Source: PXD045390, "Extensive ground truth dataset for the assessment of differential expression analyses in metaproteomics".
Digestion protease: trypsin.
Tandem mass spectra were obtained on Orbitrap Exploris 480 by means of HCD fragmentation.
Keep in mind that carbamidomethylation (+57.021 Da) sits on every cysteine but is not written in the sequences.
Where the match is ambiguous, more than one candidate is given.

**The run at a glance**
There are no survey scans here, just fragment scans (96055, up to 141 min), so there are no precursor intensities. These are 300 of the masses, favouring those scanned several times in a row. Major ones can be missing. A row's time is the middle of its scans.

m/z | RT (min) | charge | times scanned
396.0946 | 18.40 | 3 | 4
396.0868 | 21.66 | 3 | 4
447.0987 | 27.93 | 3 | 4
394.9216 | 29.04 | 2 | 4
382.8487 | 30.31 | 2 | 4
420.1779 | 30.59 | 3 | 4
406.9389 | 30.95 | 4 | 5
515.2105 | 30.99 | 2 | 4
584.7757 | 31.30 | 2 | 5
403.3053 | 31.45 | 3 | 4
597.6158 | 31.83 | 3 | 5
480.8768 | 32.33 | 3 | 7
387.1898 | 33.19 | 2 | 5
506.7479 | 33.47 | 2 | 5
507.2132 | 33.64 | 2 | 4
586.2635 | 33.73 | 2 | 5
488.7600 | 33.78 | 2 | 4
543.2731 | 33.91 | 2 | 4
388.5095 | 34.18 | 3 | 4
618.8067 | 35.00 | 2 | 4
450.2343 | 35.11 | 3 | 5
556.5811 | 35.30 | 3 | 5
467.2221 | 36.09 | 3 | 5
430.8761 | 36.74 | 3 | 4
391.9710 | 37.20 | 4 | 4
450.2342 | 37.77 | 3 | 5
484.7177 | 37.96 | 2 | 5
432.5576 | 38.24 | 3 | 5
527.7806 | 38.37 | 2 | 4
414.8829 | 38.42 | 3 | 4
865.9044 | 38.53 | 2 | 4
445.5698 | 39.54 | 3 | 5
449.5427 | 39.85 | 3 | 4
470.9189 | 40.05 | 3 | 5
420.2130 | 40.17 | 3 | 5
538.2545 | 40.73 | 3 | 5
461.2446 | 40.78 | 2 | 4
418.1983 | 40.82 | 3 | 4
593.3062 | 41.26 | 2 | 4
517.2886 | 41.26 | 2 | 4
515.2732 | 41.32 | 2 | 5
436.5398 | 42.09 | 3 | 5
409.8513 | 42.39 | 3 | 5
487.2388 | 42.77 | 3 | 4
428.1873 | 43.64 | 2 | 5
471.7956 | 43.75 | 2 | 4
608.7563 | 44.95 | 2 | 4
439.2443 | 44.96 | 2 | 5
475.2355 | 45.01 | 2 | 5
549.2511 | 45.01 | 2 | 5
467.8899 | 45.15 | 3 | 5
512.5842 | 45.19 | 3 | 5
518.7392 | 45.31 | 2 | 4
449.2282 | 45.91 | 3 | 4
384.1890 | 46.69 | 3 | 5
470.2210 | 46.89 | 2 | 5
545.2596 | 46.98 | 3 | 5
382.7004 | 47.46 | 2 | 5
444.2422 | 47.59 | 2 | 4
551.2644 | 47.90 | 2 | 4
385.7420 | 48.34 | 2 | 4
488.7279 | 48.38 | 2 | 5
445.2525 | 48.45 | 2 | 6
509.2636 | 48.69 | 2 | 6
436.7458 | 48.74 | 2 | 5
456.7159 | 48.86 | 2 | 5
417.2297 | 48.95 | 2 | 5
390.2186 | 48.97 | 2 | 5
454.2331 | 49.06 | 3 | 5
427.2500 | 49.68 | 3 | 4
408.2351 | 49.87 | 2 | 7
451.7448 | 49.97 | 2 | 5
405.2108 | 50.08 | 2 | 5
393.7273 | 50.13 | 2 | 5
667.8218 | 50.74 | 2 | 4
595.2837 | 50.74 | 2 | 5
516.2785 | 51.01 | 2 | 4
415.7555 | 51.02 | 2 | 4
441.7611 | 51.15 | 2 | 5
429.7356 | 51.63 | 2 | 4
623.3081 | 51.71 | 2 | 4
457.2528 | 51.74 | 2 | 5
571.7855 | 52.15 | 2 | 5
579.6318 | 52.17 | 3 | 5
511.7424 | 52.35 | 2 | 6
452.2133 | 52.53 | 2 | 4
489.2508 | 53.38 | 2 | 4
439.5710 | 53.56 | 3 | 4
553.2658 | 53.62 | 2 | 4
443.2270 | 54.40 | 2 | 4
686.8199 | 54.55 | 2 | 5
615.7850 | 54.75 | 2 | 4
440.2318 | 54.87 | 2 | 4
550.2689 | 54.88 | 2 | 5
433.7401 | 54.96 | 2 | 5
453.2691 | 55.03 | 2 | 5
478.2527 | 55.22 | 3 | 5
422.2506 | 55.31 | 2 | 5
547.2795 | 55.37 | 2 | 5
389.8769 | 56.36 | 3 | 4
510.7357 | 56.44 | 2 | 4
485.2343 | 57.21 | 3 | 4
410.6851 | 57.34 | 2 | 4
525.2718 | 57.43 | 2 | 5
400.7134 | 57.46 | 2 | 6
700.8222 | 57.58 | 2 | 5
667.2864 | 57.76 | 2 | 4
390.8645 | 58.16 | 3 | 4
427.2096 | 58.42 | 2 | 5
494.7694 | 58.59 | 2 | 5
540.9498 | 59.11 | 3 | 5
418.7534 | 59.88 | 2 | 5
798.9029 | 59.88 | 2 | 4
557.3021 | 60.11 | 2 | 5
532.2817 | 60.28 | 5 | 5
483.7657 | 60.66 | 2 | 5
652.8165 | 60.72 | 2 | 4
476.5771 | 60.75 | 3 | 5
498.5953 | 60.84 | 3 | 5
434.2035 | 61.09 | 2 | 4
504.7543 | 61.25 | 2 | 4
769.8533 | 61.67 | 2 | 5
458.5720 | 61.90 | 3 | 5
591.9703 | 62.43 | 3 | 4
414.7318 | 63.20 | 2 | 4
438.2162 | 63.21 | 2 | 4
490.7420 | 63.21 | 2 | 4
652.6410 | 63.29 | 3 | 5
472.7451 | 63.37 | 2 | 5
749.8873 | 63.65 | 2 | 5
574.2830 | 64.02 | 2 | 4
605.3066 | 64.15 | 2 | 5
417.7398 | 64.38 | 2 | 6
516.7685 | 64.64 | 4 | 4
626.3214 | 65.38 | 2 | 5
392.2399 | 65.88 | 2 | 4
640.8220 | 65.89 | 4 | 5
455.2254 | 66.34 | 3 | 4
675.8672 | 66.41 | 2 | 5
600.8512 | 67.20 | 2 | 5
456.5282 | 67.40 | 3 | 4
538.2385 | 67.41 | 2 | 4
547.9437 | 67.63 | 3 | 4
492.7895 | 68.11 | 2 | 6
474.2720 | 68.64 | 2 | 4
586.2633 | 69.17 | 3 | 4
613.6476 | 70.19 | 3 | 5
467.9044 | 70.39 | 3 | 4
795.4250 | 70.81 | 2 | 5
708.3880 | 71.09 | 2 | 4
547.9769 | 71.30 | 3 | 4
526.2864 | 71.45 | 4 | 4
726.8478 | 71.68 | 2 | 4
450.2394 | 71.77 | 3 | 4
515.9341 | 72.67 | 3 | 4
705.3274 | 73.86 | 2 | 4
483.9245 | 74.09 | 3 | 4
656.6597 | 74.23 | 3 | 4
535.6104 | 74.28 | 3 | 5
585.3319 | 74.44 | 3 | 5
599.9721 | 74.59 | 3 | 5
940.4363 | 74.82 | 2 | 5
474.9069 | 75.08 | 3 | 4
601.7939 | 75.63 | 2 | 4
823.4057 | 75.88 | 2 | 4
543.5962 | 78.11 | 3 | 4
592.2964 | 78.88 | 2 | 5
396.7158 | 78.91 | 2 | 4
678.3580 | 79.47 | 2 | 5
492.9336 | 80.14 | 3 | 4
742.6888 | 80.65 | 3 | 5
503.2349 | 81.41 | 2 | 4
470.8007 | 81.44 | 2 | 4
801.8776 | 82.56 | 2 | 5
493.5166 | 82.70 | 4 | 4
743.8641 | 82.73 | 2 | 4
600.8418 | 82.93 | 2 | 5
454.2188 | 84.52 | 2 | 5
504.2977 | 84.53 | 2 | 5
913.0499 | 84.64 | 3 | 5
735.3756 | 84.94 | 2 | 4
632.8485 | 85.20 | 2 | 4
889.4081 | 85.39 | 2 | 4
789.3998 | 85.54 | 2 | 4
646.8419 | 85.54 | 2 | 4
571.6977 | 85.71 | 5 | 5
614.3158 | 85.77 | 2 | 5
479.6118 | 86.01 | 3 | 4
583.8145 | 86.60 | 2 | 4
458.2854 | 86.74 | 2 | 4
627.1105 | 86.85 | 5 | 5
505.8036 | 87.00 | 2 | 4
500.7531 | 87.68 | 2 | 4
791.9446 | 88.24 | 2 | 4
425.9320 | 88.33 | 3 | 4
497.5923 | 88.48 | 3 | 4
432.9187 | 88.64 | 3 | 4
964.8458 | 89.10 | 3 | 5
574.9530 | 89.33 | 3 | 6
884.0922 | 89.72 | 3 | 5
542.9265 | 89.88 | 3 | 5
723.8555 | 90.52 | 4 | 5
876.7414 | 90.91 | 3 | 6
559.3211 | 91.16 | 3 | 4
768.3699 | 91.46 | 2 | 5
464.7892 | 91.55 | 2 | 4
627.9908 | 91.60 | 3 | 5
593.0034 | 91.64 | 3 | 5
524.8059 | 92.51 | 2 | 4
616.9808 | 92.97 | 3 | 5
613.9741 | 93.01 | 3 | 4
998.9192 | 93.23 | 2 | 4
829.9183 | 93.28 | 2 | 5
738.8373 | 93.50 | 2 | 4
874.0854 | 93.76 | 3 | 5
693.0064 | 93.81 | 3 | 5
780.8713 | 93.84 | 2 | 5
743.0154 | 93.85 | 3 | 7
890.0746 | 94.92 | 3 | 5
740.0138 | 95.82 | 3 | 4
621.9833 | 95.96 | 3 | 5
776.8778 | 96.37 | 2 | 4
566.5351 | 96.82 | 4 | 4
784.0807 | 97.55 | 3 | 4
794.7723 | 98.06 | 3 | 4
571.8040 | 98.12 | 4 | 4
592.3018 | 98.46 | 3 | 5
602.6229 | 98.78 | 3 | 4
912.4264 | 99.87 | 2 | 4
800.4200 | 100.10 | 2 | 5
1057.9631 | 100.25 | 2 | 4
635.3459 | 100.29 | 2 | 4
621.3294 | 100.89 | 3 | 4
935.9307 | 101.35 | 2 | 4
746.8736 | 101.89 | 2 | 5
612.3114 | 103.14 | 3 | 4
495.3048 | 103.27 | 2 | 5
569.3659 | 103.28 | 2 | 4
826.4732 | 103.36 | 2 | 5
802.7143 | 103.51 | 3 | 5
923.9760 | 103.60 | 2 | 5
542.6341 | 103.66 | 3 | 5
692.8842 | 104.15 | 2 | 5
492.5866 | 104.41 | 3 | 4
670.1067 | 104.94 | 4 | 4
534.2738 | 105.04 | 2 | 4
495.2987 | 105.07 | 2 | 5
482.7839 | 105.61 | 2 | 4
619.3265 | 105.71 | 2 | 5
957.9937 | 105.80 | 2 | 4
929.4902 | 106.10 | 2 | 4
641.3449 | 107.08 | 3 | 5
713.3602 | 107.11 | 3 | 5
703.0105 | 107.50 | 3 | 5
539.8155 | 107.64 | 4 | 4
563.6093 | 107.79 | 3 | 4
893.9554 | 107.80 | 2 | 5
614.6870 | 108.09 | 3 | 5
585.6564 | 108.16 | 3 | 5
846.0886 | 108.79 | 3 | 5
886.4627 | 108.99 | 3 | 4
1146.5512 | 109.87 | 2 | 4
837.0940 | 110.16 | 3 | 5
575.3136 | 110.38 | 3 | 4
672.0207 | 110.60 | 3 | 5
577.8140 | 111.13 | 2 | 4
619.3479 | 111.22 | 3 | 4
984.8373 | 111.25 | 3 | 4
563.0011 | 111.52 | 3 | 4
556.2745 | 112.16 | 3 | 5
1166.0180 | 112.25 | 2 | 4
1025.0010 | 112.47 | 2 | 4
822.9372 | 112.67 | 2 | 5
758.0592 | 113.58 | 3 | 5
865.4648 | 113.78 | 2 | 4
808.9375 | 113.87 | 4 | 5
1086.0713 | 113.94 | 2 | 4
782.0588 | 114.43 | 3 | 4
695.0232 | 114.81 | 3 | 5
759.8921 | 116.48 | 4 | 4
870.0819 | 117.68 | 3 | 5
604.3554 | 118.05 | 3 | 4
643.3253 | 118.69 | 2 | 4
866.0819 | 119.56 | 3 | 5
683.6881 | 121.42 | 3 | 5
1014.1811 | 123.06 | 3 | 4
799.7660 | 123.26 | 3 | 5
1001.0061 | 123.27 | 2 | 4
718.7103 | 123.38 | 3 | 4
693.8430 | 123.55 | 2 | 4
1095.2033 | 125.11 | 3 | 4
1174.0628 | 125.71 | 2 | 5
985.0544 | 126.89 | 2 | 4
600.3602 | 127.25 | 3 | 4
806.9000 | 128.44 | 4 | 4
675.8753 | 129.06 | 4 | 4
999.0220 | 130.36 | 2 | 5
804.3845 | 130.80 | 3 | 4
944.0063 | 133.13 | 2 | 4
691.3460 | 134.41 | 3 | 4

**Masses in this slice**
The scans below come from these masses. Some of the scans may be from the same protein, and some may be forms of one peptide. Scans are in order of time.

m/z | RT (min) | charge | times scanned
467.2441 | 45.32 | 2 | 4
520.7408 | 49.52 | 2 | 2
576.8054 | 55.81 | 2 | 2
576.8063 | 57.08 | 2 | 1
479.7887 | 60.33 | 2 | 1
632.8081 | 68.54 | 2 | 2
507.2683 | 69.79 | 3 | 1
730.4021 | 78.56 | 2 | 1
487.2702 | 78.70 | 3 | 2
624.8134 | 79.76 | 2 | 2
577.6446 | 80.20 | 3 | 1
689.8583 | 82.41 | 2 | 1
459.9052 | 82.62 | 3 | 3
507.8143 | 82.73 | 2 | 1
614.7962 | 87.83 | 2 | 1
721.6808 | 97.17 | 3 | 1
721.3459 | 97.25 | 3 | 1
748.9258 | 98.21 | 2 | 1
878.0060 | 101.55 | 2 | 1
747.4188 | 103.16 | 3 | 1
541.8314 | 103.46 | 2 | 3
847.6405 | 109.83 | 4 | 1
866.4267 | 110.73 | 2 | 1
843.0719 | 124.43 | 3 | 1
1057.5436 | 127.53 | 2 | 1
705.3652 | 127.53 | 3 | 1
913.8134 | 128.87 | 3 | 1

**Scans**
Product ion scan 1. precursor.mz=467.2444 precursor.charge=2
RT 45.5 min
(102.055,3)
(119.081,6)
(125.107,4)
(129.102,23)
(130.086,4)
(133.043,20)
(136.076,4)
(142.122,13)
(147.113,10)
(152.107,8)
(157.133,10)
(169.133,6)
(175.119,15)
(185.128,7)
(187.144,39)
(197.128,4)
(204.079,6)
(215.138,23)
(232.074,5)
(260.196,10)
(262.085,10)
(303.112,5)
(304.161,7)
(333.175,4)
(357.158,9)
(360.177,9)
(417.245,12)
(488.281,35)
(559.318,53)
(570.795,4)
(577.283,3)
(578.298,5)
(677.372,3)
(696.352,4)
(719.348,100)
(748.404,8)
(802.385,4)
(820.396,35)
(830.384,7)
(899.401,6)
Potential peptides:
1. LTCAAIER	99%
Source protein: Tellurite resistance protein TerB (RL0566, Q1MLU4, Rhizobium johnstonii)
Ions assigned: {"y1": 175.119, "y2": 304.161, "y3": 417.245, "y4": 488.281, "y5": 559.318, "y6": 719.348, "y6 2+": 360.177, "y7": 820.396, "b2": 215.138, "y7-H2O": 802.385, "b2-H2O": 197.128, "b3-H2O": 357.158, "a2": 187.144, "internal-AI-CO": 157.133, "internal-AI": 185.128, "internal-CA-CO": 204.079, "internal-CA": 232.074, "internal-TC": 262.085, "internal-CAA": 303.112, "E immonium": 102.055, "C(cam) immonium": 133.043}

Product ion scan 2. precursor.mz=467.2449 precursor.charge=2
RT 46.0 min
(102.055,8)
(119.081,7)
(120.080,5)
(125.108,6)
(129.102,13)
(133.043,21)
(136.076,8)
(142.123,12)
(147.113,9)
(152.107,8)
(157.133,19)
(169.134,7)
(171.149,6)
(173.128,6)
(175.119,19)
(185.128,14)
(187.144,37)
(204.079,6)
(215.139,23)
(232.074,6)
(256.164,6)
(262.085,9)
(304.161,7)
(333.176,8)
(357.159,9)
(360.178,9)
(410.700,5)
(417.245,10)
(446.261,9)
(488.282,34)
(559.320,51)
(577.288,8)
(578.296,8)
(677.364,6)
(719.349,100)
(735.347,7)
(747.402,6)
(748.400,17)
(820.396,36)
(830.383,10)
Same precursor as scan 1 and at about the same time. Recurring here: scan 1's y1, y2, y3, y4, y5, y6, y6 2+ and y7.
Potential peptides:
1. LTCAAIER	99%
Source protein: Tellurite resistance protein TerB (RL0566, Q1MLU4, Rhizobium johnstonii)
Ions assigned: {"y1": 175.119, "y2": 304.161, "y3": 417.245, "y4": 488.282, "y5": 559.320, "y6": 719.349, "y6 2+": 360.178, "y7": 820.396, "y7 2+": 410.700, "b2": 215.139, "b3-H2O": 357.159, "a2": 187.144, "internal-AI-CO": 157.133, "internal-AI": 185.128, "internal-CA-CO": 204.079, "internal-CA": 232.074, "internal-AAI": 256.164, "internal-TC": 262.085, "E immonium": 102.055, "C(cam) immonium": 133.043}

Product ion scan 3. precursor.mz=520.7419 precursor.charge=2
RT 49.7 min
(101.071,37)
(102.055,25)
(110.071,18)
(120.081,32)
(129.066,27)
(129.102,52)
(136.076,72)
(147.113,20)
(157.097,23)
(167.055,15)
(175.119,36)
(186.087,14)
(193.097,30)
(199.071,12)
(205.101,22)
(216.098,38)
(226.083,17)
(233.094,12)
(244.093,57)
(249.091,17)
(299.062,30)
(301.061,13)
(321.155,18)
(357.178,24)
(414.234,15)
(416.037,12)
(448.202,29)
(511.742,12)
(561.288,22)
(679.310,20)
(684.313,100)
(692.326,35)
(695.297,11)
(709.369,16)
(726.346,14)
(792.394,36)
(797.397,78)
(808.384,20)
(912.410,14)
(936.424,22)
Potential peptides:
1. NELYSQMR	85%
Source protein: RNA polymerase sigma factor (ecfG, A0A154IDM7, Rhizobium leguminosarum)
Ions assigned: {"y1": 175.119, "y5": 684.313, "y6": 797.397, "b2": 244.093, "b3": 357.178, "b2-H2O": 226.083, "a2": 216.098, "precursor-H2O 2+": 511.742, "Q immonium": 101.071, "E immonium": 102.055, "Y immonium": 136.076}
Another precursor seems to contribute: GAGYMIKDEG (2+, m/z 520.74): b2 129.066, b3 186.087, y4 448.202, y5 561.288, y6 692.326, y8 912.410

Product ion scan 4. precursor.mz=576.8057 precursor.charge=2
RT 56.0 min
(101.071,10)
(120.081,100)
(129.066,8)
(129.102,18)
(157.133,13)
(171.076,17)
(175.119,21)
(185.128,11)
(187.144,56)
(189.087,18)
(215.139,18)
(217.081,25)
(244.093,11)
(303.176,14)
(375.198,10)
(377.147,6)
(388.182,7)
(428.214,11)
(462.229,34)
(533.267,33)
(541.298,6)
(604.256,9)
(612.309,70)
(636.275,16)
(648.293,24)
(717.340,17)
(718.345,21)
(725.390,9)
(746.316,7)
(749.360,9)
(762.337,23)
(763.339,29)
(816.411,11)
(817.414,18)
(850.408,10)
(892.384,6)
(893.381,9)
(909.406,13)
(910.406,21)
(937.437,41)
Potential peptides:
1. ALDQLPPDQR	99%
Source protein: RNA polymerase sigma factor (ecfG, A0A154IDM7, Rhizobium leguminosarum)
Ions assigned: {"y1": 175.119, "y2": 303.176, "y5": 612.309, "y6": 725.390, "b2": 185.128, "b4": 428.214, "b5": 541.298, "a2": 157.133, "Q immonium": 101.071}
Another precursor seems to contribute: TDSGKDIVFNDASAER (3+, m/z 575.61): b2 217.081, y3 375.198, y4 462.229, y5 533.267, b6 604.256, y6 648.293, b7 717.340, y7 762.337, b8 816.411, y8 909.406

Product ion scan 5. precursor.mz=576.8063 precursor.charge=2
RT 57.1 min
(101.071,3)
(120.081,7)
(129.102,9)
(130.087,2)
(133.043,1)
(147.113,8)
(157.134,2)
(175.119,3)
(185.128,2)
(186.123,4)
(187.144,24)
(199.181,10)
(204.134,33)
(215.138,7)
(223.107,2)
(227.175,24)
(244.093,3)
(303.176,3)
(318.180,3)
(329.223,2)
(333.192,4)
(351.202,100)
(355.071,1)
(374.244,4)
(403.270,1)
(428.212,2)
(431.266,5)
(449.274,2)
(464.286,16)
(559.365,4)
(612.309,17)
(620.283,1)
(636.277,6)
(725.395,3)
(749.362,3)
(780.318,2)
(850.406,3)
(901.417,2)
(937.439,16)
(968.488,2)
The same precursor as scan 4. Shared peaks include that scan's b2, b4, y1, y2, y5 and y6.
Potential peptides:
1. ALDQLPPDQR	90%
Source protein: RNA polymerase sigma factor (ecfG, A0A154IDM7, Rhizobium leguminosarum)
Ions assigned: {"y1": 175.119, "y2": 303.176, "y5": 612.309, "y6": 725.395, "y8": 968.488, "b2": 185.128, "b4": 428.212, "a2": 157.134, "Q immonium": 101.071}
Another precursor seems to contribute: TLSTISNEMR (2+, m/z 576.29): b2 215.138, y5 636.277, y6 749.362, y7 850.406, y8 937.439

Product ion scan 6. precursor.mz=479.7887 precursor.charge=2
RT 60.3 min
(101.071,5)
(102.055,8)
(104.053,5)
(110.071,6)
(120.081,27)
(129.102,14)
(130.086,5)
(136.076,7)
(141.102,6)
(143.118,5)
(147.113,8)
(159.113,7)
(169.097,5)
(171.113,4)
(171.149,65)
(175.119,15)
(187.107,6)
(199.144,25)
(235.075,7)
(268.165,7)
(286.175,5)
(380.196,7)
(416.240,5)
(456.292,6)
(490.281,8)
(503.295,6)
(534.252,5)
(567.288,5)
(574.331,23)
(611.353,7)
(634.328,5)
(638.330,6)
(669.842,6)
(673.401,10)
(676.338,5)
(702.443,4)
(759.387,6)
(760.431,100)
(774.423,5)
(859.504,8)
Potential peptides:
1. VVSVANLTR	99%
Source protein: Alcohol dehydrogenase (adh, Q1MI40, Rhizobium johnstonii)
Ions assigned: {"y1": 175.119, "y4": 503.295, "y5": 574.331, "y6": 673.401, "y7": 760.431, "y8": 859.504, "b2": 199.144, "b3": 286.175, "b3-H2O": 268.165, "a2": 171.149, "internal-VA-CO": 143.118, "internal-VS-CO": 159.113, "internal-VS-H2O": 169.097, "internal-VA": 171.113, "internal-VS": 187.107}

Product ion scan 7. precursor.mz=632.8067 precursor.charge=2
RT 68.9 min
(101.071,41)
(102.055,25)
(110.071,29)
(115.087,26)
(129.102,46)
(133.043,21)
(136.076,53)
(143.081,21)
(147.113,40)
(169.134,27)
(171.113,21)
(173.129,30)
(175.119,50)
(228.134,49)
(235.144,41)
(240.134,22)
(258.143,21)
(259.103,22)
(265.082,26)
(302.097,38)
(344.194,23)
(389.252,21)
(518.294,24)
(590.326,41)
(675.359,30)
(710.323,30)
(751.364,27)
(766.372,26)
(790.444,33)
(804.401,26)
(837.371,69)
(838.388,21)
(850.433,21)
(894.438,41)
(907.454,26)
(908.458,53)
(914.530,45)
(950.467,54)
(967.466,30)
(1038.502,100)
Potential peptides:
1. ADDLVQDTIM(ox)K	90%
Source protein: RNA polymerase sigma factor (ecfG, A0A154IDM7, Rhizobium leguminosarum)
Ions assigned: {"y1": 147.113, "y6": 751.364, "y7": 850.433, "b3": 302.097, "y1-H2O": 129.102, "Q immonium": 101.071}

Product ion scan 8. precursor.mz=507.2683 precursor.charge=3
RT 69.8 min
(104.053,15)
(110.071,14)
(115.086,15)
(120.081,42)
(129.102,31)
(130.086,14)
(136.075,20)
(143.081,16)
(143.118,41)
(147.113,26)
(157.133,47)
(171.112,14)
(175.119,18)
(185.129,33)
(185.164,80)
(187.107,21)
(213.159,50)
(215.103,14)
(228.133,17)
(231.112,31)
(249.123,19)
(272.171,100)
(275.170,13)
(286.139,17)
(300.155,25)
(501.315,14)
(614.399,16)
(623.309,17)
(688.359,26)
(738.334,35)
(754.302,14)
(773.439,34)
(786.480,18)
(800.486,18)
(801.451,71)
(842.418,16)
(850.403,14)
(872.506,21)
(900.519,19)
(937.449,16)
Potential peptides:
1. LADVAIDIQGHDPR	90%
Source protein: Hydrolase (pRL120017, Q1M586, Rhizobium johnstonii)
Ions assigned: {"y1": 175.119, "y2": 272.171, "y8": 937.449, "b2": 185.129, "b3": 300.155, "a2": 157.133, "internal-ADV": 286.139, "H immonium": 110.071}

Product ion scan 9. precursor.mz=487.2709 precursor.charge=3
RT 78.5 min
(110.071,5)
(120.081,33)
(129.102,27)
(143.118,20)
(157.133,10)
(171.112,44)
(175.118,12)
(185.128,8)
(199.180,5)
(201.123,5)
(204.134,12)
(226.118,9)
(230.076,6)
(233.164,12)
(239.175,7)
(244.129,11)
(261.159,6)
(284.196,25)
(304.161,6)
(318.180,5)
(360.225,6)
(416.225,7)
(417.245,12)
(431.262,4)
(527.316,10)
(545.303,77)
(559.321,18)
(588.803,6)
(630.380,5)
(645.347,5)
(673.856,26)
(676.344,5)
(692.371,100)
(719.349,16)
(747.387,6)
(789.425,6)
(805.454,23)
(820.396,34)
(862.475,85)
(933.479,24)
Relative to scan 2, the neutral mass is about 526.32 Da heavier. Recurring here: scan 2's y1, y2, y3, y5, y6 and y7. Shifted by that mass, divided by the ion's charge: scan 2's y7 2+ to 673.856 (y12 2+ here).
Potential peptides:
1. LGLDKLTCAAIER	99%
Source protein: Tellurite resistance protein TerB (RL0566, Q1MLU4, Rhizobium johnstonii)
Ions assigned: {"y1": 175.118, "y2": 304.161, "y3": 417.245, "y5": 559.321, "y6": 719.349, "y7": 820.396, "y8": 933.479, "y10 2+": 588.803, "y11 2+": 645.347, "y12 2+": 673.856, "b2": 171.112, "b3": 284.196, "b5": 527.316, "a2": 143.118}

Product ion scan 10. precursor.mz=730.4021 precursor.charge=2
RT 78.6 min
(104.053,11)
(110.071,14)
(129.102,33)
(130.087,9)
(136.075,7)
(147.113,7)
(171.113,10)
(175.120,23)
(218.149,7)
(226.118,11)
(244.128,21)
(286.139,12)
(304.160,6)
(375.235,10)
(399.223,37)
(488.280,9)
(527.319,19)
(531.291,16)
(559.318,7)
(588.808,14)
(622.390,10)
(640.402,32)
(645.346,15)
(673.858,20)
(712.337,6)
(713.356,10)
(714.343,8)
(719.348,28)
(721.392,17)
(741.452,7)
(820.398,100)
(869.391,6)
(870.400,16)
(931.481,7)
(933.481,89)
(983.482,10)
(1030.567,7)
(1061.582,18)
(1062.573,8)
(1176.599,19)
Same neutral mass as scan 9, in a different charge state and at about the same time. The peaks in common include scan 9's y2, y5, y6, y7, y8, y10 2+, y11 2+ and y12 2+.
Potential peptides:
1. LGLDKLTCAAIER	99%
Source protein: Tellurite resistance protein TerB (RL0566, Q1MLU4, Rhizobium johnstonii)
Ions assigned: {"y1": 175.120, "y2": 304.160, "y4": 488.280, "y5": 559.318, "y6": 719.348, "y7": 820.398, "y8": 933.481, "y9": 1061.582, "y9 2+": 531.291, "y10": 1176.599, "y10 2+": 588.808, "y11 2+": 645.346, "y12 2+": 673.858, "b2": 171.113, "b4": 399.223, "b5": 527.319, "b6": 640.402, "b7": 741.452, "b6-H2O": 622.390, "precursor-H2O 2+": 721.392, "internal-DK": 244.128, "internal-GLD": 286.139}

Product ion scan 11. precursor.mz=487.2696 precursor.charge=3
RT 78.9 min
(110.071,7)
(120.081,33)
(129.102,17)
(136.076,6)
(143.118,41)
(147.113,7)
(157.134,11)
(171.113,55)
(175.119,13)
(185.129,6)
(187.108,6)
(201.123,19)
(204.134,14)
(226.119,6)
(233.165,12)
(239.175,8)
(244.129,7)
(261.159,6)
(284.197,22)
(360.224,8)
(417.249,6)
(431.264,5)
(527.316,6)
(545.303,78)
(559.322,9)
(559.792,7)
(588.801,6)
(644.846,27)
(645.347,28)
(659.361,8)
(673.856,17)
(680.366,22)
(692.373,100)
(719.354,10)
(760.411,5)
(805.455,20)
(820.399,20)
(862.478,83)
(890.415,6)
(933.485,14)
Same neutral mass as scan 10, at another charge and at about the same time. Shared peaks include scan 10's y1, y5, y6, y7, y8, y10 2+, y11 2+ and y12 2+.
Potential peptides:
1. LGLDKLTCAAIER	99%
Source protein: Tellurite resistance protein TerB (RL0566, Q1MLU4, Rhizobium johnstonii)
Ions assigned: {"y1": 175.119, "y3": 417.249, "y5": 559.322, "y6": 719.354, "y7": 820.399, "y8": 933.485, "y10 2+": 588.801, "y11 2+": 645.347, "y12 2+": 673.856, "b2": 171.113, "b3": 284.197, "b5": 527.316, "a2": 143.118}

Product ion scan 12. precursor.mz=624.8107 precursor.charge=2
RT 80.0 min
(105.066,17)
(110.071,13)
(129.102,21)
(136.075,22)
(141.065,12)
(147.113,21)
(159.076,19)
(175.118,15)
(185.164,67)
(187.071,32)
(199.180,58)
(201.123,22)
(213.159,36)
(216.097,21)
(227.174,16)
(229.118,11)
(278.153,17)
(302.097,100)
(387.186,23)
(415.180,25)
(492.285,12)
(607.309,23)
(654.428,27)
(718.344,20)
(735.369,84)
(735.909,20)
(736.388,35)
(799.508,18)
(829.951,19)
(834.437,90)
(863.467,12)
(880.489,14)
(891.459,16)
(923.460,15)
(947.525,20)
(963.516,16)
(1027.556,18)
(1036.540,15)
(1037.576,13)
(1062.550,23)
Compared with scan 7, the neutral mass is about 15.99 Da lighter. The peaks in common include that scan's b3 and y1. Moved by the same mass: scan 7's y6 to 735.369, y7 to 834.437.
Potential peptides:
1. ADDLVQDTIMK	99%
Source protein: RNA polymerase sigma factor (ecfG, A0A154IDM7, Rhizobium leguminosarum)
Ions assigned: {"y1": 147.113, "y2": 278.153, "y4": 492.285, "y5": 607.309, "y6": 735.369, "y7": 834.437, "y8": 947.525, "y9": 1062.550, "b2": 187.071, "b3": 302.097, "b4": 415.180, "y1-H2O": 129.102, "y6-NH3": 718.344, "a2": 159.076, "a4": 387.186, "internal-LV-CO": 185.164, "internal-DL-CO": 201.123, "internal-LV": 213.159, "internal-DL": 229.118}

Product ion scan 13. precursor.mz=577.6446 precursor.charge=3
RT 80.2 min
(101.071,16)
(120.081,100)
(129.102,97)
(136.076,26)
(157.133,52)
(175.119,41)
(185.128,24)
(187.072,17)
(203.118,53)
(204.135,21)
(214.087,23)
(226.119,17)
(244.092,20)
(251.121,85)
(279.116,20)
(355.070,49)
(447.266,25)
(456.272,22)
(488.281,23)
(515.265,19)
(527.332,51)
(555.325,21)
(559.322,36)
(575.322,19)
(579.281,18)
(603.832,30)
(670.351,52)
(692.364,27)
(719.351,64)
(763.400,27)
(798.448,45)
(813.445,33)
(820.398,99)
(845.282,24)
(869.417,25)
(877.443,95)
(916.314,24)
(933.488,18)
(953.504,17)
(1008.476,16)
Compared with scan 9, this peptide measures about 271.12 Da heavier. The peaks in common include scan 9's y1, y5, y6, y7 and y8. Moved by the same mass: scan 9's b3 to 555.325 (b5 here), b5 to 798.448 (b7 here).
Potential peptides:
1. DRLGLDKLTCAAIER	99%
Source protein: Tellurite resistance protein TerB (RL0566, Q1MLU4, Rhizobium johnstonii)
Ions assigned: {"y1": 175.119, "y4": 488.281, "y5": 559.322, "y6": 719.351, "y7": 820.398, "y8": 933.488, "b5": 555.325, "b6": 670.351, "b7": 798.448, "b8 2+": 456.272, "b8-H2O 2+": 447.266, "a5": 527.332}
Another precursor seems to contribute: FMNAIM(ox)LDGK (2+, m/z 578.28): y2 204.135, b2 279.116, y5 579.281, y6 692.364, y7 763.400, y8 877.443

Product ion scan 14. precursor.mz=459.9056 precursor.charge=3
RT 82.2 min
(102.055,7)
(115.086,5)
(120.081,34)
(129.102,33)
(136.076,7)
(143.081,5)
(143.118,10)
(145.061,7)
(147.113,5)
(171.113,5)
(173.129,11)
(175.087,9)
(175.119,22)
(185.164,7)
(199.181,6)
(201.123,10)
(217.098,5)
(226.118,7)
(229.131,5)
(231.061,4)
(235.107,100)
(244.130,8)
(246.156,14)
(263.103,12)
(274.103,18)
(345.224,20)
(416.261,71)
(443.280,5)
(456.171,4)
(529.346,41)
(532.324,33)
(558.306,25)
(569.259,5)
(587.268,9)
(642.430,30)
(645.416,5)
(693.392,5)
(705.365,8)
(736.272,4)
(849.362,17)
Potential peptides:
1. DFDDDKLIAVAR	99%
Source protein: Tellurite resistance protein TerB (RL0566, Q1MLU4, Rhizobium johnstonii)
Ions assigned: {"y1": 175.119, "y2": 246.156, "y3": 345.224, "y4": 416.261, "y5": 529.346, "y6": 642.430, "y8 2+": 443.280, "y10 2+": 558.306, "b2": 263.103, "b6": 736.272, "b7": 849.362, "y2-NH3": 229.131, "a2": 235.107, "internal-AV-CO": 143.118, "internal-AV": 171.113, "internal-DD": 231.061, "internal-DK": 244.130, "F immonium": 120.081}

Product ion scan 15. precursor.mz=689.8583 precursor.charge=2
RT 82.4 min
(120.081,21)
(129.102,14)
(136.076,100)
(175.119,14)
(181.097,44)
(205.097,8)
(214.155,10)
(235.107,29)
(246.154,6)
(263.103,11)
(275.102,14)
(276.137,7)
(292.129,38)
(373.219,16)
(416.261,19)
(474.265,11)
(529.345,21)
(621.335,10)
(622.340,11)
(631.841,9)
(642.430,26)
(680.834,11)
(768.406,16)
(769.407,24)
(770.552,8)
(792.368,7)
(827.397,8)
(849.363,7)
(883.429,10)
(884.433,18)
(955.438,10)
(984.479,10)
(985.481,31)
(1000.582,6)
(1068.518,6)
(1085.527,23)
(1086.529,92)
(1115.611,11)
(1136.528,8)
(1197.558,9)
Potential peptides:
1. DFDDDKLIAVAR with an M+1 precursor	99%
Source protein: Tellurite resistance protein TerB (RL0566, Q1MLU4, Rhizobium johnstonii)
Ions assigned: {"y1": 175.119, "y2": 246.154, "y4": 416.261, "y5": 529.345, "y6": 642.430, "y9": 1000.582, "y10": 1115.611, "y11 2+": 631.841, "b2": 263.103, "b7": 849.363, "a2": 235.107, "F immonium": 120.081}

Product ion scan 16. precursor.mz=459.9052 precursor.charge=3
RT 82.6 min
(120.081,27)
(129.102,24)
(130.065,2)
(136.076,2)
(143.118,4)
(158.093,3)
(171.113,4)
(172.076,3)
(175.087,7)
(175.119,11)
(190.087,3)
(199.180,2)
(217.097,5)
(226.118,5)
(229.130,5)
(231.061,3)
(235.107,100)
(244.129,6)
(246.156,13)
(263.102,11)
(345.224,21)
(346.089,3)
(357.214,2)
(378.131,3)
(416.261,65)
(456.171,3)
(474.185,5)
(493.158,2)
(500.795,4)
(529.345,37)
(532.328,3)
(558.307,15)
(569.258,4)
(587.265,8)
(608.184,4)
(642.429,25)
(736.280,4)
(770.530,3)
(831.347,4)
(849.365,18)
The same precursor as scan 14 and at about the same time. Recurring here: scan 14's b7, y1, y2, y3, y4, y5, y6 and y10 2+.
Potential peptides:
1. DFDDDKLIAVAR	99%
Source protein: Tellurite resistance protein TerB (RL0566, Q1MLU4, Rhizobium johnstonii)
Ions assigned: {"y1": 175.119, "y2": 246.156, "y3": 345.224, "y4": 416.261, "y5": 529.345, "y6": 642.429, "y7": 770.530, "y9 2+": 500.795, "y10 2+": 558.307, "b2": 263.102, "b3": 378.131, "b4": 493.158, "b5": 608.184, "b6": 736.280, "b7": 849.365, "y1-NH3": 158.093, "y2-NH3": 229.130, "b7-H2O": 831.347, "a2": 235.107, "internal-AV-CO": 143.118, "internal-AV": 171.113, "internal-DD": 231.061, "internal-DK": 244.129, "internal-DDD": 346.089, "internal-DKL": 357.214, "internal-DDDK": 474.185, "F immonium": 120.081}

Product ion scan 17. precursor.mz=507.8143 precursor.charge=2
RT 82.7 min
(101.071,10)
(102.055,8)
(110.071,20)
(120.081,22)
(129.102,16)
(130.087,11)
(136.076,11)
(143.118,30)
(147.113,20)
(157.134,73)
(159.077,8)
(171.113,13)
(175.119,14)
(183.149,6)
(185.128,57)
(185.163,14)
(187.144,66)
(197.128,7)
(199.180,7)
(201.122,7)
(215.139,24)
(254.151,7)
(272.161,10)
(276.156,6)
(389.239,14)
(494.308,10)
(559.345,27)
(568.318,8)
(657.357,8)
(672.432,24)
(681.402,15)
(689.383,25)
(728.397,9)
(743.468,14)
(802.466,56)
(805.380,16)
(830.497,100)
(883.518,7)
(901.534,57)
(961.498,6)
Potential peptides:
1. IASALGILEK	95%
Source protein: Transccriptional regulator (exsI, Q1M802, Rhizobium johnstonii)
Ions assigned: {"y1": 147.113, "y2": 276.156, "y3": 389.239, "y5": 559.345, "y6": 672.432, "y7": 743.468, "y8": 830.497, "y9": 901.534, "b2": 185.128, "b3": 272.161, "y1-H2O": 129.102, "y1-NH3": 130.087, "y9-H2O": 883.518, "b3-H2O": 254.151, "a2": 157.134, "internal-LG-CO": 143.118, "internal-AS": 159.077, "internal-LG": 171.113, "E immonium": 102.055}

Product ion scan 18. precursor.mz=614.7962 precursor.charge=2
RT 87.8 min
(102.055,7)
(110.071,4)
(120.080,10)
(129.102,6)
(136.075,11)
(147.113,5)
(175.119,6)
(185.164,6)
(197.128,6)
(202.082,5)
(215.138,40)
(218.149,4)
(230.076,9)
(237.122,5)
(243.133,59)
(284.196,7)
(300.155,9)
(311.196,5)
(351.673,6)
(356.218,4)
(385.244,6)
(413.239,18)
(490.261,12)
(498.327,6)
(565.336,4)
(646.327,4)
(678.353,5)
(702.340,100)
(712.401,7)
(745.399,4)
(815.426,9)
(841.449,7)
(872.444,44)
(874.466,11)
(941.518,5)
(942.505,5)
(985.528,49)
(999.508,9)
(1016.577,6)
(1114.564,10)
Potential peptides:
1. NDGTEFFSIAK	90%
Source protein: Alcohol dehydrogenase (adh, Q1MI40, Rhizobium johnstonii)
Ions assigned: {"y1": 147.113, "y2": 218.149, "y5": 565.336, "y6": 712.401, "y7": 841.449, "y8": 942.505, "y9": 999.508, "b2": 230.076, "y1-H2O": 129.102, "a2": 202.082, "E immonium": 102.055, "F immonium": 120.080}
Another precursor seems to contribute: IELGLPDESVR (2+, m/z 614.34): y1 175.119, b2 243.133, b3 356.218, b4 413.239, y4 490.261, y6 702.340, y7 815.426, y8 872.444, y9 985.528, y10 1114.564

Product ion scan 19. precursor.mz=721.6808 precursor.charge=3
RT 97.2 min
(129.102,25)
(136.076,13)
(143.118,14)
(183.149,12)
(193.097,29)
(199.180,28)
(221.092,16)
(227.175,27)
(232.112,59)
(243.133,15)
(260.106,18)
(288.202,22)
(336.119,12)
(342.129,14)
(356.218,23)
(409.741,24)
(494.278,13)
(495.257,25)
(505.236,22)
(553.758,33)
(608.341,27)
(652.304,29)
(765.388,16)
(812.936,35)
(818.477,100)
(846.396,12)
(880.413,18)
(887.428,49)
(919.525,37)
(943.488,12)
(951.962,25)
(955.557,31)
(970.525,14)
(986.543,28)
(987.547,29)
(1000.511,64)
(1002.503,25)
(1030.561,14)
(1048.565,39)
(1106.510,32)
Potential peptides:
1. CVTSVYALEHANDALDDLR with an M+1 precursor	45%
Source protein: Alcohol dehydrogenase (adh, Q1MI40, Rhizobium johnstonii), if the peptide is right
Ions assigned: {"y2": 288.202, "y17 2+": 951.962, "b2": 260.106, "a2": 232.112, "Y immonium": 136.076}

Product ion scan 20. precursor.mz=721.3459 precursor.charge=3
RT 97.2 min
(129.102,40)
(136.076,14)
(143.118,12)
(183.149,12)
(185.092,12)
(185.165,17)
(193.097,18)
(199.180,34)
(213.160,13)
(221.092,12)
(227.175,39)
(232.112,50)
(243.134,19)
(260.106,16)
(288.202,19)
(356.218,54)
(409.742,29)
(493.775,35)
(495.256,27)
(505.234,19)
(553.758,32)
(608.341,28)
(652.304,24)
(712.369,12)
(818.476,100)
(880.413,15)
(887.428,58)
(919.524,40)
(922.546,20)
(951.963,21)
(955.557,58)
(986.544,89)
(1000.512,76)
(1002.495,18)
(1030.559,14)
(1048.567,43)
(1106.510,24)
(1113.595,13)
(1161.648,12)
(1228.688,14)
Potential peptides:
1. CVTSVYALEHANDALDDLR	60%
Source protein: Alcohol dehydrogenase (adh, Q1MI40, Rhizobium johnstonii), if the peptide is right
Ions assigned: {"y2": 288.202, "y9": 1002.495, "y17 2+": 951.963, "b2": 260.106, "b16 2+": 880.413, "a2": 232.112, "Y immonium": 136.076}
Another precursor seems to contribute: GLM(ox)AKPSGEIIETPIISNFK (3+, m/z 721.06): y4 495.256, y5 608.341, y7 818.476, b9 887.428, y8 919.524, b10 1000.512, y9 1048.567, b11 1113.595, y10 1161.648

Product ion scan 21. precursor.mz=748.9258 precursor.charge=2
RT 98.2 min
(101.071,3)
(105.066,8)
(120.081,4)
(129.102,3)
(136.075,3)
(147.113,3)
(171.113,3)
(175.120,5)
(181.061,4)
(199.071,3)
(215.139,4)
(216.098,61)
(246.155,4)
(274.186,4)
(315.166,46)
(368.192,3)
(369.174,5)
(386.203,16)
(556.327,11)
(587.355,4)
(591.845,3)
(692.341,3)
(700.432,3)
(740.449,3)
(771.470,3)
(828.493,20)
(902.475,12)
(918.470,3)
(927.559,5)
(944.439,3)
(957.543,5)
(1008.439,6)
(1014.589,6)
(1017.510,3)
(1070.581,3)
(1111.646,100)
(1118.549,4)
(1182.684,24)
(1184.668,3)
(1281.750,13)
Potential peptides:
1. SQVAPSVGALLVEAR	99%
Source protein: Transccriptional regulator (exsI, Q1M802, Rhizobium johnstonii)
Ions assigned: {"y1": 175.120, "y2": 246.155, "y5": 587.355, "y6": 700.432, "y7": 771.470, "y8": 828.493, "y9": 927.559, "y10": 1014.589, "y11": 1111.646, "y11 2+": 556.327, "y12": 1182.684, "y12 2+": 591.845, "y13": 1281.750, "b2": 216.098, "b3": 315.166, "b4": 386.203, "b2-NH3": 199.071, "b4-H2O": 368.192, "b4-NH3": 369.174, "internal-VA": 171.113, "Q immonium": 101.071}

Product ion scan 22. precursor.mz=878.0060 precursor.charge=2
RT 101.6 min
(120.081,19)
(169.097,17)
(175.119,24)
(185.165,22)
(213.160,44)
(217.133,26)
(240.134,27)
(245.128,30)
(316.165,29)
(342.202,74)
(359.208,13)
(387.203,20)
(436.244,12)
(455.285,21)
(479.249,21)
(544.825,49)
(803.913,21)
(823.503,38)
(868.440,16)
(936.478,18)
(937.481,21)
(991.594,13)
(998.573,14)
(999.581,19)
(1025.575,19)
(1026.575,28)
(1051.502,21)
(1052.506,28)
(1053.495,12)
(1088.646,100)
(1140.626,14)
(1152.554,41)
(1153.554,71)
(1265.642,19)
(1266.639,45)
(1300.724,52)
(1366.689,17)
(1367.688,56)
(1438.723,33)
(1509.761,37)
Potential peptides:
1. LVELPDPPAPPGQVVVK	90%
Source protein: Alcohol dehydrogenase (adh, Q1MI40, Rhizobium johnstonii)
Ions assigned: {"y8": 823.503, "y10": 991.594, "y11": 1088.646, "y11 2+": 544.825, "y13": 1300.724, "b2": 213.160, "b3": 342.202, "b4": 455.285, "a2": 185.165}
Another precursor seems to contribute: FPAATLTDAEYEAVVR (2+, m/z 876.95): y1 175.119, b2 245.128, b3 316.165, b4 387.203, y8 936.478, y9 1051.502, y10 1152.554, y11 1265.642, y12 1366.689

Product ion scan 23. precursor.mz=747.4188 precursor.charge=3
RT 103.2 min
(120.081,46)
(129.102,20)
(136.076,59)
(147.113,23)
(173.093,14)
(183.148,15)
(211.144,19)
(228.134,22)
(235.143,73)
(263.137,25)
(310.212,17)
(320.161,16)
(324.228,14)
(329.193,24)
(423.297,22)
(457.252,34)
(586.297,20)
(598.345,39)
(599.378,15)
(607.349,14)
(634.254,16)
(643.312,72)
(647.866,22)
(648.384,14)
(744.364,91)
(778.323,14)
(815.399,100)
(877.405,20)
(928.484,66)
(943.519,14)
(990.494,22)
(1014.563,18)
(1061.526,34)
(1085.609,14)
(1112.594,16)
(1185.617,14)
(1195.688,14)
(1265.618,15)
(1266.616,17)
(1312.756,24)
Potential peptides:
1. LPLVPGHEIVGTVIATGEGAPGR	99%
Source protein: Alcohol dehydrogenase (adh, Q1MI40, Rhizobium johnstonii)
Ions assigned: {"y3": 329.193, "y5": 457.252, "y6": 586.297, "y7": 643.312, "y8": 744.364, "y9": 815.399, "y10": 928.484, "y13": 1185.617, "b2": 211.144, "b3": 324.228, "b4": 423.297, "b12 2+": 607.349, "b13": 1312.756, "b12-H2O": 1195.688, "b12-H2O 2+": 598.345, "a2": 183.148, "internal-AT": 173.093, "internal-PLV": 310.212}

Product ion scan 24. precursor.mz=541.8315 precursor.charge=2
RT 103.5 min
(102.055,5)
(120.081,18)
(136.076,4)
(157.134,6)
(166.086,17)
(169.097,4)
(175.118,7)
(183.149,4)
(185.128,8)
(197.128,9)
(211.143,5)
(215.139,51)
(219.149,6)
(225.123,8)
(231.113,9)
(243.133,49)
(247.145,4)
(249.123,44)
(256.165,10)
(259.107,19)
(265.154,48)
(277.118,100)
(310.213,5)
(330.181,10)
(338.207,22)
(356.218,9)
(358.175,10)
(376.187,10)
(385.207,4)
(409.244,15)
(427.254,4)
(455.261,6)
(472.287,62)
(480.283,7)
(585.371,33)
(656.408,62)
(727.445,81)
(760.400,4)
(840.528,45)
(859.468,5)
Potential peptides:
1. ELLAALPSLR	99%
Source protein: RNA polymerase sigma factor (ecfG, A0A154IDM7, Rhizobium leguminosarum)
Ions assigned: {"y1": 175.118, "y4": 472.287, "y5": 585.371, "y6": 656.408, "y7": 727.445, "y8": 840.528, "b2": 243.133, "b3": 356.218, "b4": 427.254, "y4-NH3": 455.261, "b2-H2O": 225.123, "b3-H2O": 338.207, "b4-H2O": 409.244, "b5-H2O": 480.283, "a1": 102.055, "a2": 215.139, "internal-LA-CO": 157.134, "internal-LP-CO": 183.149, "internal-LA": 185.128, "internal-LP": 211.143, "internal-LAA": 256.165}

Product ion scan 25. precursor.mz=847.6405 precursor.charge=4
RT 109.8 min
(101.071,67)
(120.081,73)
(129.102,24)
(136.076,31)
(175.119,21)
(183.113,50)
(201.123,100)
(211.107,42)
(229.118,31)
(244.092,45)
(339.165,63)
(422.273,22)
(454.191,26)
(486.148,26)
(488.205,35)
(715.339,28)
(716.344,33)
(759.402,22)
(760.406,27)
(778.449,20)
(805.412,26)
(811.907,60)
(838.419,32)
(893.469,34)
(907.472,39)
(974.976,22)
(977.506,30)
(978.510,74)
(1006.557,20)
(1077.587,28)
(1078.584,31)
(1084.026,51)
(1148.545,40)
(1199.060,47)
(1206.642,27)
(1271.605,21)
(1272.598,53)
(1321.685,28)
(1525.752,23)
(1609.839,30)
Potential peptides:
1. EVQDSDGLFTESMAMHPSQYGALDLQDFKK	90%
Source protein: RNA polymerase sigma factor (ecfG, A0A154IDM7, Rhizobium leguminosarum)
Ions assigned: {"y3": 422.273, "y6": 778.449, "y7": 893.469, "y8": 1006.557, "y9": 1077.587, "y14": 1609.839, "y14 2+": 805.412, "y17 2+": 974.976, "y19 2+": 1084.026, "y20 2+": 1148.545, "y21 2+": 1199.060, "y22 2+": 1272.598, "b2": 229.118, "y1-H2O": 129.102, "b2-H2O": 211.107, "b3-H2O": 339.165, "b4-H2O": 454.191, "a2": 201.123, "internal-QD": 244.092, "Q immonium": 101.071, "F immonium": 120.081, "Y immonium": 136.076, "y9 iso1": 1078.584}

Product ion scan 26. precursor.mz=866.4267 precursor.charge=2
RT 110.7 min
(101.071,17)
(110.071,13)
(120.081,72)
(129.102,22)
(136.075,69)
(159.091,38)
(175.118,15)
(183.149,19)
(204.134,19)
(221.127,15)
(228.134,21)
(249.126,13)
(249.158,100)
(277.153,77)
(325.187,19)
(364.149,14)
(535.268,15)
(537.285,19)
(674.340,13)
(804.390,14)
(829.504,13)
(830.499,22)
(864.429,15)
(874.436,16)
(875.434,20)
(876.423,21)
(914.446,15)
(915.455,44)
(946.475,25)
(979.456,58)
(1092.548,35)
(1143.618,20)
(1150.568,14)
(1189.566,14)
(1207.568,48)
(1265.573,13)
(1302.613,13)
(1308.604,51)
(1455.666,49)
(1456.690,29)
Potential peptides:
1. YLFTDIDDTLTTEGK	90%
Source protein: Hydrolase (pRL120017, Q1M586, Rhizobium johnstonii)
Ions assigned: {"y2": 204.134, "y5": 535.268, "y8": 864.429, "y9": 979.456, "y10": 1092.548, "y11": 1207.568, "y12": 1308.604, "y13": 1455.666, "b2": 277.153, "y1-H2O": 129.102, "y11-H2O": 1189.566, "a2": 249.158, "internal-FTD": 364.149, "F immonium": 120.081, "Y immonium": 136.075}

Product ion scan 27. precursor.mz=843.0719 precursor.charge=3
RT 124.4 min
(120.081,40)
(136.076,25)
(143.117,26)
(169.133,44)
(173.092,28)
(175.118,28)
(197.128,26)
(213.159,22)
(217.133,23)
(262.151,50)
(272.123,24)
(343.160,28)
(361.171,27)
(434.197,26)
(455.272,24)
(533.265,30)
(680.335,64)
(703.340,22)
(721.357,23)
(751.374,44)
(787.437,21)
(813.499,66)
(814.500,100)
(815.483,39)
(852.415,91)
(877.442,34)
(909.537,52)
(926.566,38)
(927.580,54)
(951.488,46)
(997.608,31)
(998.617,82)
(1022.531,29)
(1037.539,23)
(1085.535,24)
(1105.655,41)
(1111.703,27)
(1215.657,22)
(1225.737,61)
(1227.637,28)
Potential peptides:
1. VLTEMFGVDPDETAAVTAFVGDSR	99%
Source protein: Hydrolase (pRL120017, Q1M586, Rhizobium johnstonii)
Ions assigned: {"y1": 175.118, "y2": 262.151, "y4": 434.197, "y5": 533.265, "y6": 680.335, "y7": 751.374, "y8": 852.415, "y9": 951.488, "y10": 1022.531, "b2": 213.159, "b6": 721.357, "b8": 877.442, "b6-H2O": 703.340, "internal-GVD": 272.123, "F immonium": 120.081}

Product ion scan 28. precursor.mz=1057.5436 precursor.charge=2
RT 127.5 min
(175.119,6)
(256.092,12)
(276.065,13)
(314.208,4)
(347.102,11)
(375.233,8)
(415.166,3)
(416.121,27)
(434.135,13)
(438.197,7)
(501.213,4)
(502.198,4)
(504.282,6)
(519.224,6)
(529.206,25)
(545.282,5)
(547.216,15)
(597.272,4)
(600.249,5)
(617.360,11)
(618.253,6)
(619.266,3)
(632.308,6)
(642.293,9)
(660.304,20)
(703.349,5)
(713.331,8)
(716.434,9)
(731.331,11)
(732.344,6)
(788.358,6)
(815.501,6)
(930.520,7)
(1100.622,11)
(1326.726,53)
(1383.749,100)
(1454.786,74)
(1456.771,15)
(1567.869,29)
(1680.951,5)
Potential peptides:
1. DCASLLAGPEGLDVVLETVR	99%
Source protein: Tellurite resistance protein TerB (RL0566, Q1MLU4, Rhizobium johnstonii)
Ions assigned: {"y1": 175.119, "y3": 375.233, "y4": 504.282, "y5": 617.360, "y6": 716.434, "y7": 815.501, "y8": 930.520, "y10": 1100.622, "y12": 1326.726, "y13": 1383.749, "y14": 1454.786, "y15": 1567.869, "y16": 1680.951, "b2": 276.065, "b3": 347.102, "b4": 434.135, "b5": 547.216, "b6": 660.304, "b7": 731.331, "b8": 788.358, "b4-H2O": 416.121, "b5-H2O": 529.206, "b6-H2O": 642.293, "b7-H2O": 713.331, "a5": 519.224, "a6": 632.308, "a7": 703.349, "internal-SLL": 314.208}

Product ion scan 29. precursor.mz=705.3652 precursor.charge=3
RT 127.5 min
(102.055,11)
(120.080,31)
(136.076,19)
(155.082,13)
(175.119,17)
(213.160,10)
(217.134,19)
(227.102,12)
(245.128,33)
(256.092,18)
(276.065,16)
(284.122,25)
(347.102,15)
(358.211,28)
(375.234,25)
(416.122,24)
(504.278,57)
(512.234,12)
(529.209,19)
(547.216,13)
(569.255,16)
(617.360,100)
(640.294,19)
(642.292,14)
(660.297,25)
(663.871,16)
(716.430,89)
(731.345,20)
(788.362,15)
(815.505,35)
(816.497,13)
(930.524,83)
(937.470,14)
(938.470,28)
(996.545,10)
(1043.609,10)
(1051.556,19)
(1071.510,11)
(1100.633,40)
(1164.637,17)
Same neutral mass as scan 28, at another charge and at about the same time. Recurring here: scan 28's y1, y3, y4, y5, y6, y7, y8 and y10.
Potential peptides:
1. DCASLLAGPEGLDVVLETVR	99%
Source protein: Tellurite resistance protein TerB (RL0566, Q1MLU4, Rhizobium johnstonii)
Ions assigned: {"y1": 175.119, "y3": 375.234, "y4": 504.278, "y5": 617.360, "y6": 716.430, "y7": 815.505, "y8": 930.524, "y9": 1043.609, "y10": 1100.633, "y12 2+": 663.871, "b2": 276.065, "b3": 347.102, "b5": 547.216, "b6": 660.297, "b7": 731.345, "b8": 788.362, "y3-NH3": 358.211, "b4-H2O": 416.122, "b5-H2O": 529.209, "b6-H2O": 642.292, "internal-GP": 155.082, "internal-VL": 213.160, "internal-PE": 227.102, "internal-GPE": 284.122, "internal-PEGLD": 512.234, "E immonium": 102.055}

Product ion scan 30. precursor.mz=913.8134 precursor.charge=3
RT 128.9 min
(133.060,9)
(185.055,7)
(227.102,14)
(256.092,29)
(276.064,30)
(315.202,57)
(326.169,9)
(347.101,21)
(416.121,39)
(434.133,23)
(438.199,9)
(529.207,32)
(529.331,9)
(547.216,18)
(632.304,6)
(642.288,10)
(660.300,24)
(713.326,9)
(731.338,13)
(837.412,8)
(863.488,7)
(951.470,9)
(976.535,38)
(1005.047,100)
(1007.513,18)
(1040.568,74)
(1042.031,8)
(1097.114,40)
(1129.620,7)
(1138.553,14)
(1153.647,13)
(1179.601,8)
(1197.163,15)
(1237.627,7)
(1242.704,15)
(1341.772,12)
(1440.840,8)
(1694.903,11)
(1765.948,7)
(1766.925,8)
Compared with scan 29, this peptide measures about 625.34 Da heavier. The peaks in common include that scan's b2, b3, b5, b6 and b7. Shifted by that mass, divided by the ion's charge: scan 29's y4 to 1129.620 (y10 here), y5 to 1242.704 (y11 here), y6 to 1341.772 (y12 here), y7 to 1440.840 (y13 here), y12 2+ to 976.535 (y18 2+ here).
Potential peptides:
1. DCASLLAGPEGLDVVLETVRDTLPAK	99%
Source protein: Tellurite resistance protein TerB (RL0566, Q1MLU4, Rhizobium johnstonii)
Ions assigned: {"y3": 315.202, "y5": 529.331, "y10": 1129.620, "y11": 1242.704, "y12": 1341.772, "y13": 1440.840, "y16 2+": 863.488, "y18 2+": 976.535, "y19 2+": 1005.047, "y20 2+": 1040.568, "y21 2+": 1097.114, "y22 2+": 1153.647, "y23 2+": 1197.163, "b2": 276.064, "b3": 347.101, "b4": 434.133, "b5": 547.216, "b6": 660.300, "b7": 731.338, "b4-H2O": 416.121, "b5-H2O": 529.207, "b6-H2O": 642.288, "b7-H2O": 713.326, "a6": 632.304, "internal-PE": 227.102}
Another precursor seems to contribute: TGTAGYIASFPIPEVVMGINAFETGAK (3+, m/z 914.47): y8 837.412, y10 1007.513, y11 1138.553, b12 1179.601, y12 1237.627

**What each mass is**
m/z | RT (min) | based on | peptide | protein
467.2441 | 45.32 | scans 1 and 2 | LTCAAIER | Tellurite resistance protein TerB (Q1MLU4)
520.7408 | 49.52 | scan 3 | NELYSQMR | ecfG
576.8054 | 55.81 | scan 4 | ALDQLPPDQR | ecfG
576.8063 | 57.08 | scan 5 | ALDQLPPDQR | ecfG
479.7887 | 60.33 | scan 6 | VVSVANLTR | adh
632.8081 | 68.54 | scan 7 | ADDLVQDTIM(ox)K | ecfG
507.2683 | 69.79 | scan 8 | LADVAIDIQGHDPR | Hydrolase (Q1M586)
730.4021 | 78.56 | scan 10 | LGLDKLTCAAIER | Tellurite resistance protein TerB (Q1MLU4)
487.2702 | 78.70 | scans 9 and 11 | LGLDKLTCAAIER | Tellurite resistance protein TerB (Q1MLU4)
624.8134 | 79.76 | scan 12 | ADDLVQDTIMK | ecfG
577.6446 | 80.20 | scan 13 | DRLGLDKLTCAAIER | Tellurite resistance protein TerB (Q1MLU4)
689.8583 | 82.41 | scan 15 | DFDDDKLIAVAR with an M+1 precursor | Tellurite resistance protein TerB (Q1MLU4)
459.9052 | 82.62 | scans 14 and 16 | DFDDDKLIAVAR | Tellurite resistance protein TerB (Q1MLU4)
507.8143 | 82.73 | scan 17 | IASALGILEK | exsI
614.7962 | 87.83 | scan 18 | NDGTEFFSIAK | adh
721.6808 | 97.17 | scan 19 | CVTSVYALEHANDALDDLR with an M+1 precursor (only a guess) | adh, if the peptide is right
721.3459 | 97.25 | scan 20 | CVTSVYALEHANDALDDLR (uncertain) | adh, if the peptide is right
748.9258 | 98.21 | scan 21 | SQVAPSVGALLVEAR | exsI
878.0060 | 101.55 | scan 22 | LVELPDPPAPPGQVVVK | adh
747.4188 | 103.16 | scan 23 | LPLVPGHEIVGTVIATGEGAPGR | adh
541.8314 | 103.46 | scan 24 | ELLAALPSLR | ecfG
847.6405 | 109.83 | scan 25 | EVQDSDGLFTESMAMHPSQYGALDLQDFKK | ecfG
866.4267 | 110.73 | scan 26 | YLFTDIDDTLTTEGK | Hydrolase (Q1M586)
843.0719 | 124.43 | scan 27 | VLTEMFGVDPDETAAVTAFVGDSR | Hydrolase (Q1M586)
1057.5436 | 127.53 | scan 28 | DCASLLAGPEGLDVVLETVR | Tellurite resistance protein TerB (Q1MLU4)
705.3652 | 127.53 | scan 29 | DCASLLAGPEGLDVVLETVR | Tellurite resistance protein TerB (Q1MLU4)
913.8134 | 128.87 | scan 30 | DCASLLAGPEGLDVVLETVRDTLPAK | Tellurite resistance protein TerB (Q1MLU4)

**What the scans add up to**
- Scans 1, 2, 9, 10, 11, 13, 14, 15, 16, 28, 29 and 30: 6 peptides of Tellurite resistance protein TerB (RL0566, Q1MLU4, Rhizobium johnstonii). These scans cover residues 45-82 and 114-128 of its 137 residues.
- Scans 3, 4, 5, 7, 12, 24 and 25: 5 peptides of RNA polymerase sigma factor (ecfG, A0A154IDM7, Rhizobium leguminosarum). These scans cover residues 12-21, 34-44, 68-75 and 80-119 of its 185 residues.
- Scans 6, 18, 22 and 23: 4 peptides of Alcohol dehydrogenase (adh, Q1MI40, Rhizobium johnstonii). These scans cover residues 19-35, 58-80 and 276-295 of its 331 residues. Scans 19 and 20 may belong here too.
- Scans 8, 26 and 27: 3 peptides of Hydrolase (pRL120017, Q1M586, Rhizobium johnstonii). These scans cover residues 18-32, 133-146 and 185-208 of its 281 residues.
- Scans 17 and 21: 2 peptides of Transccriptional regulator (exsI, Q1M802, Rhizobium johnstonii). These scans cover residues 10-24 and 62-71 of its 77 residues.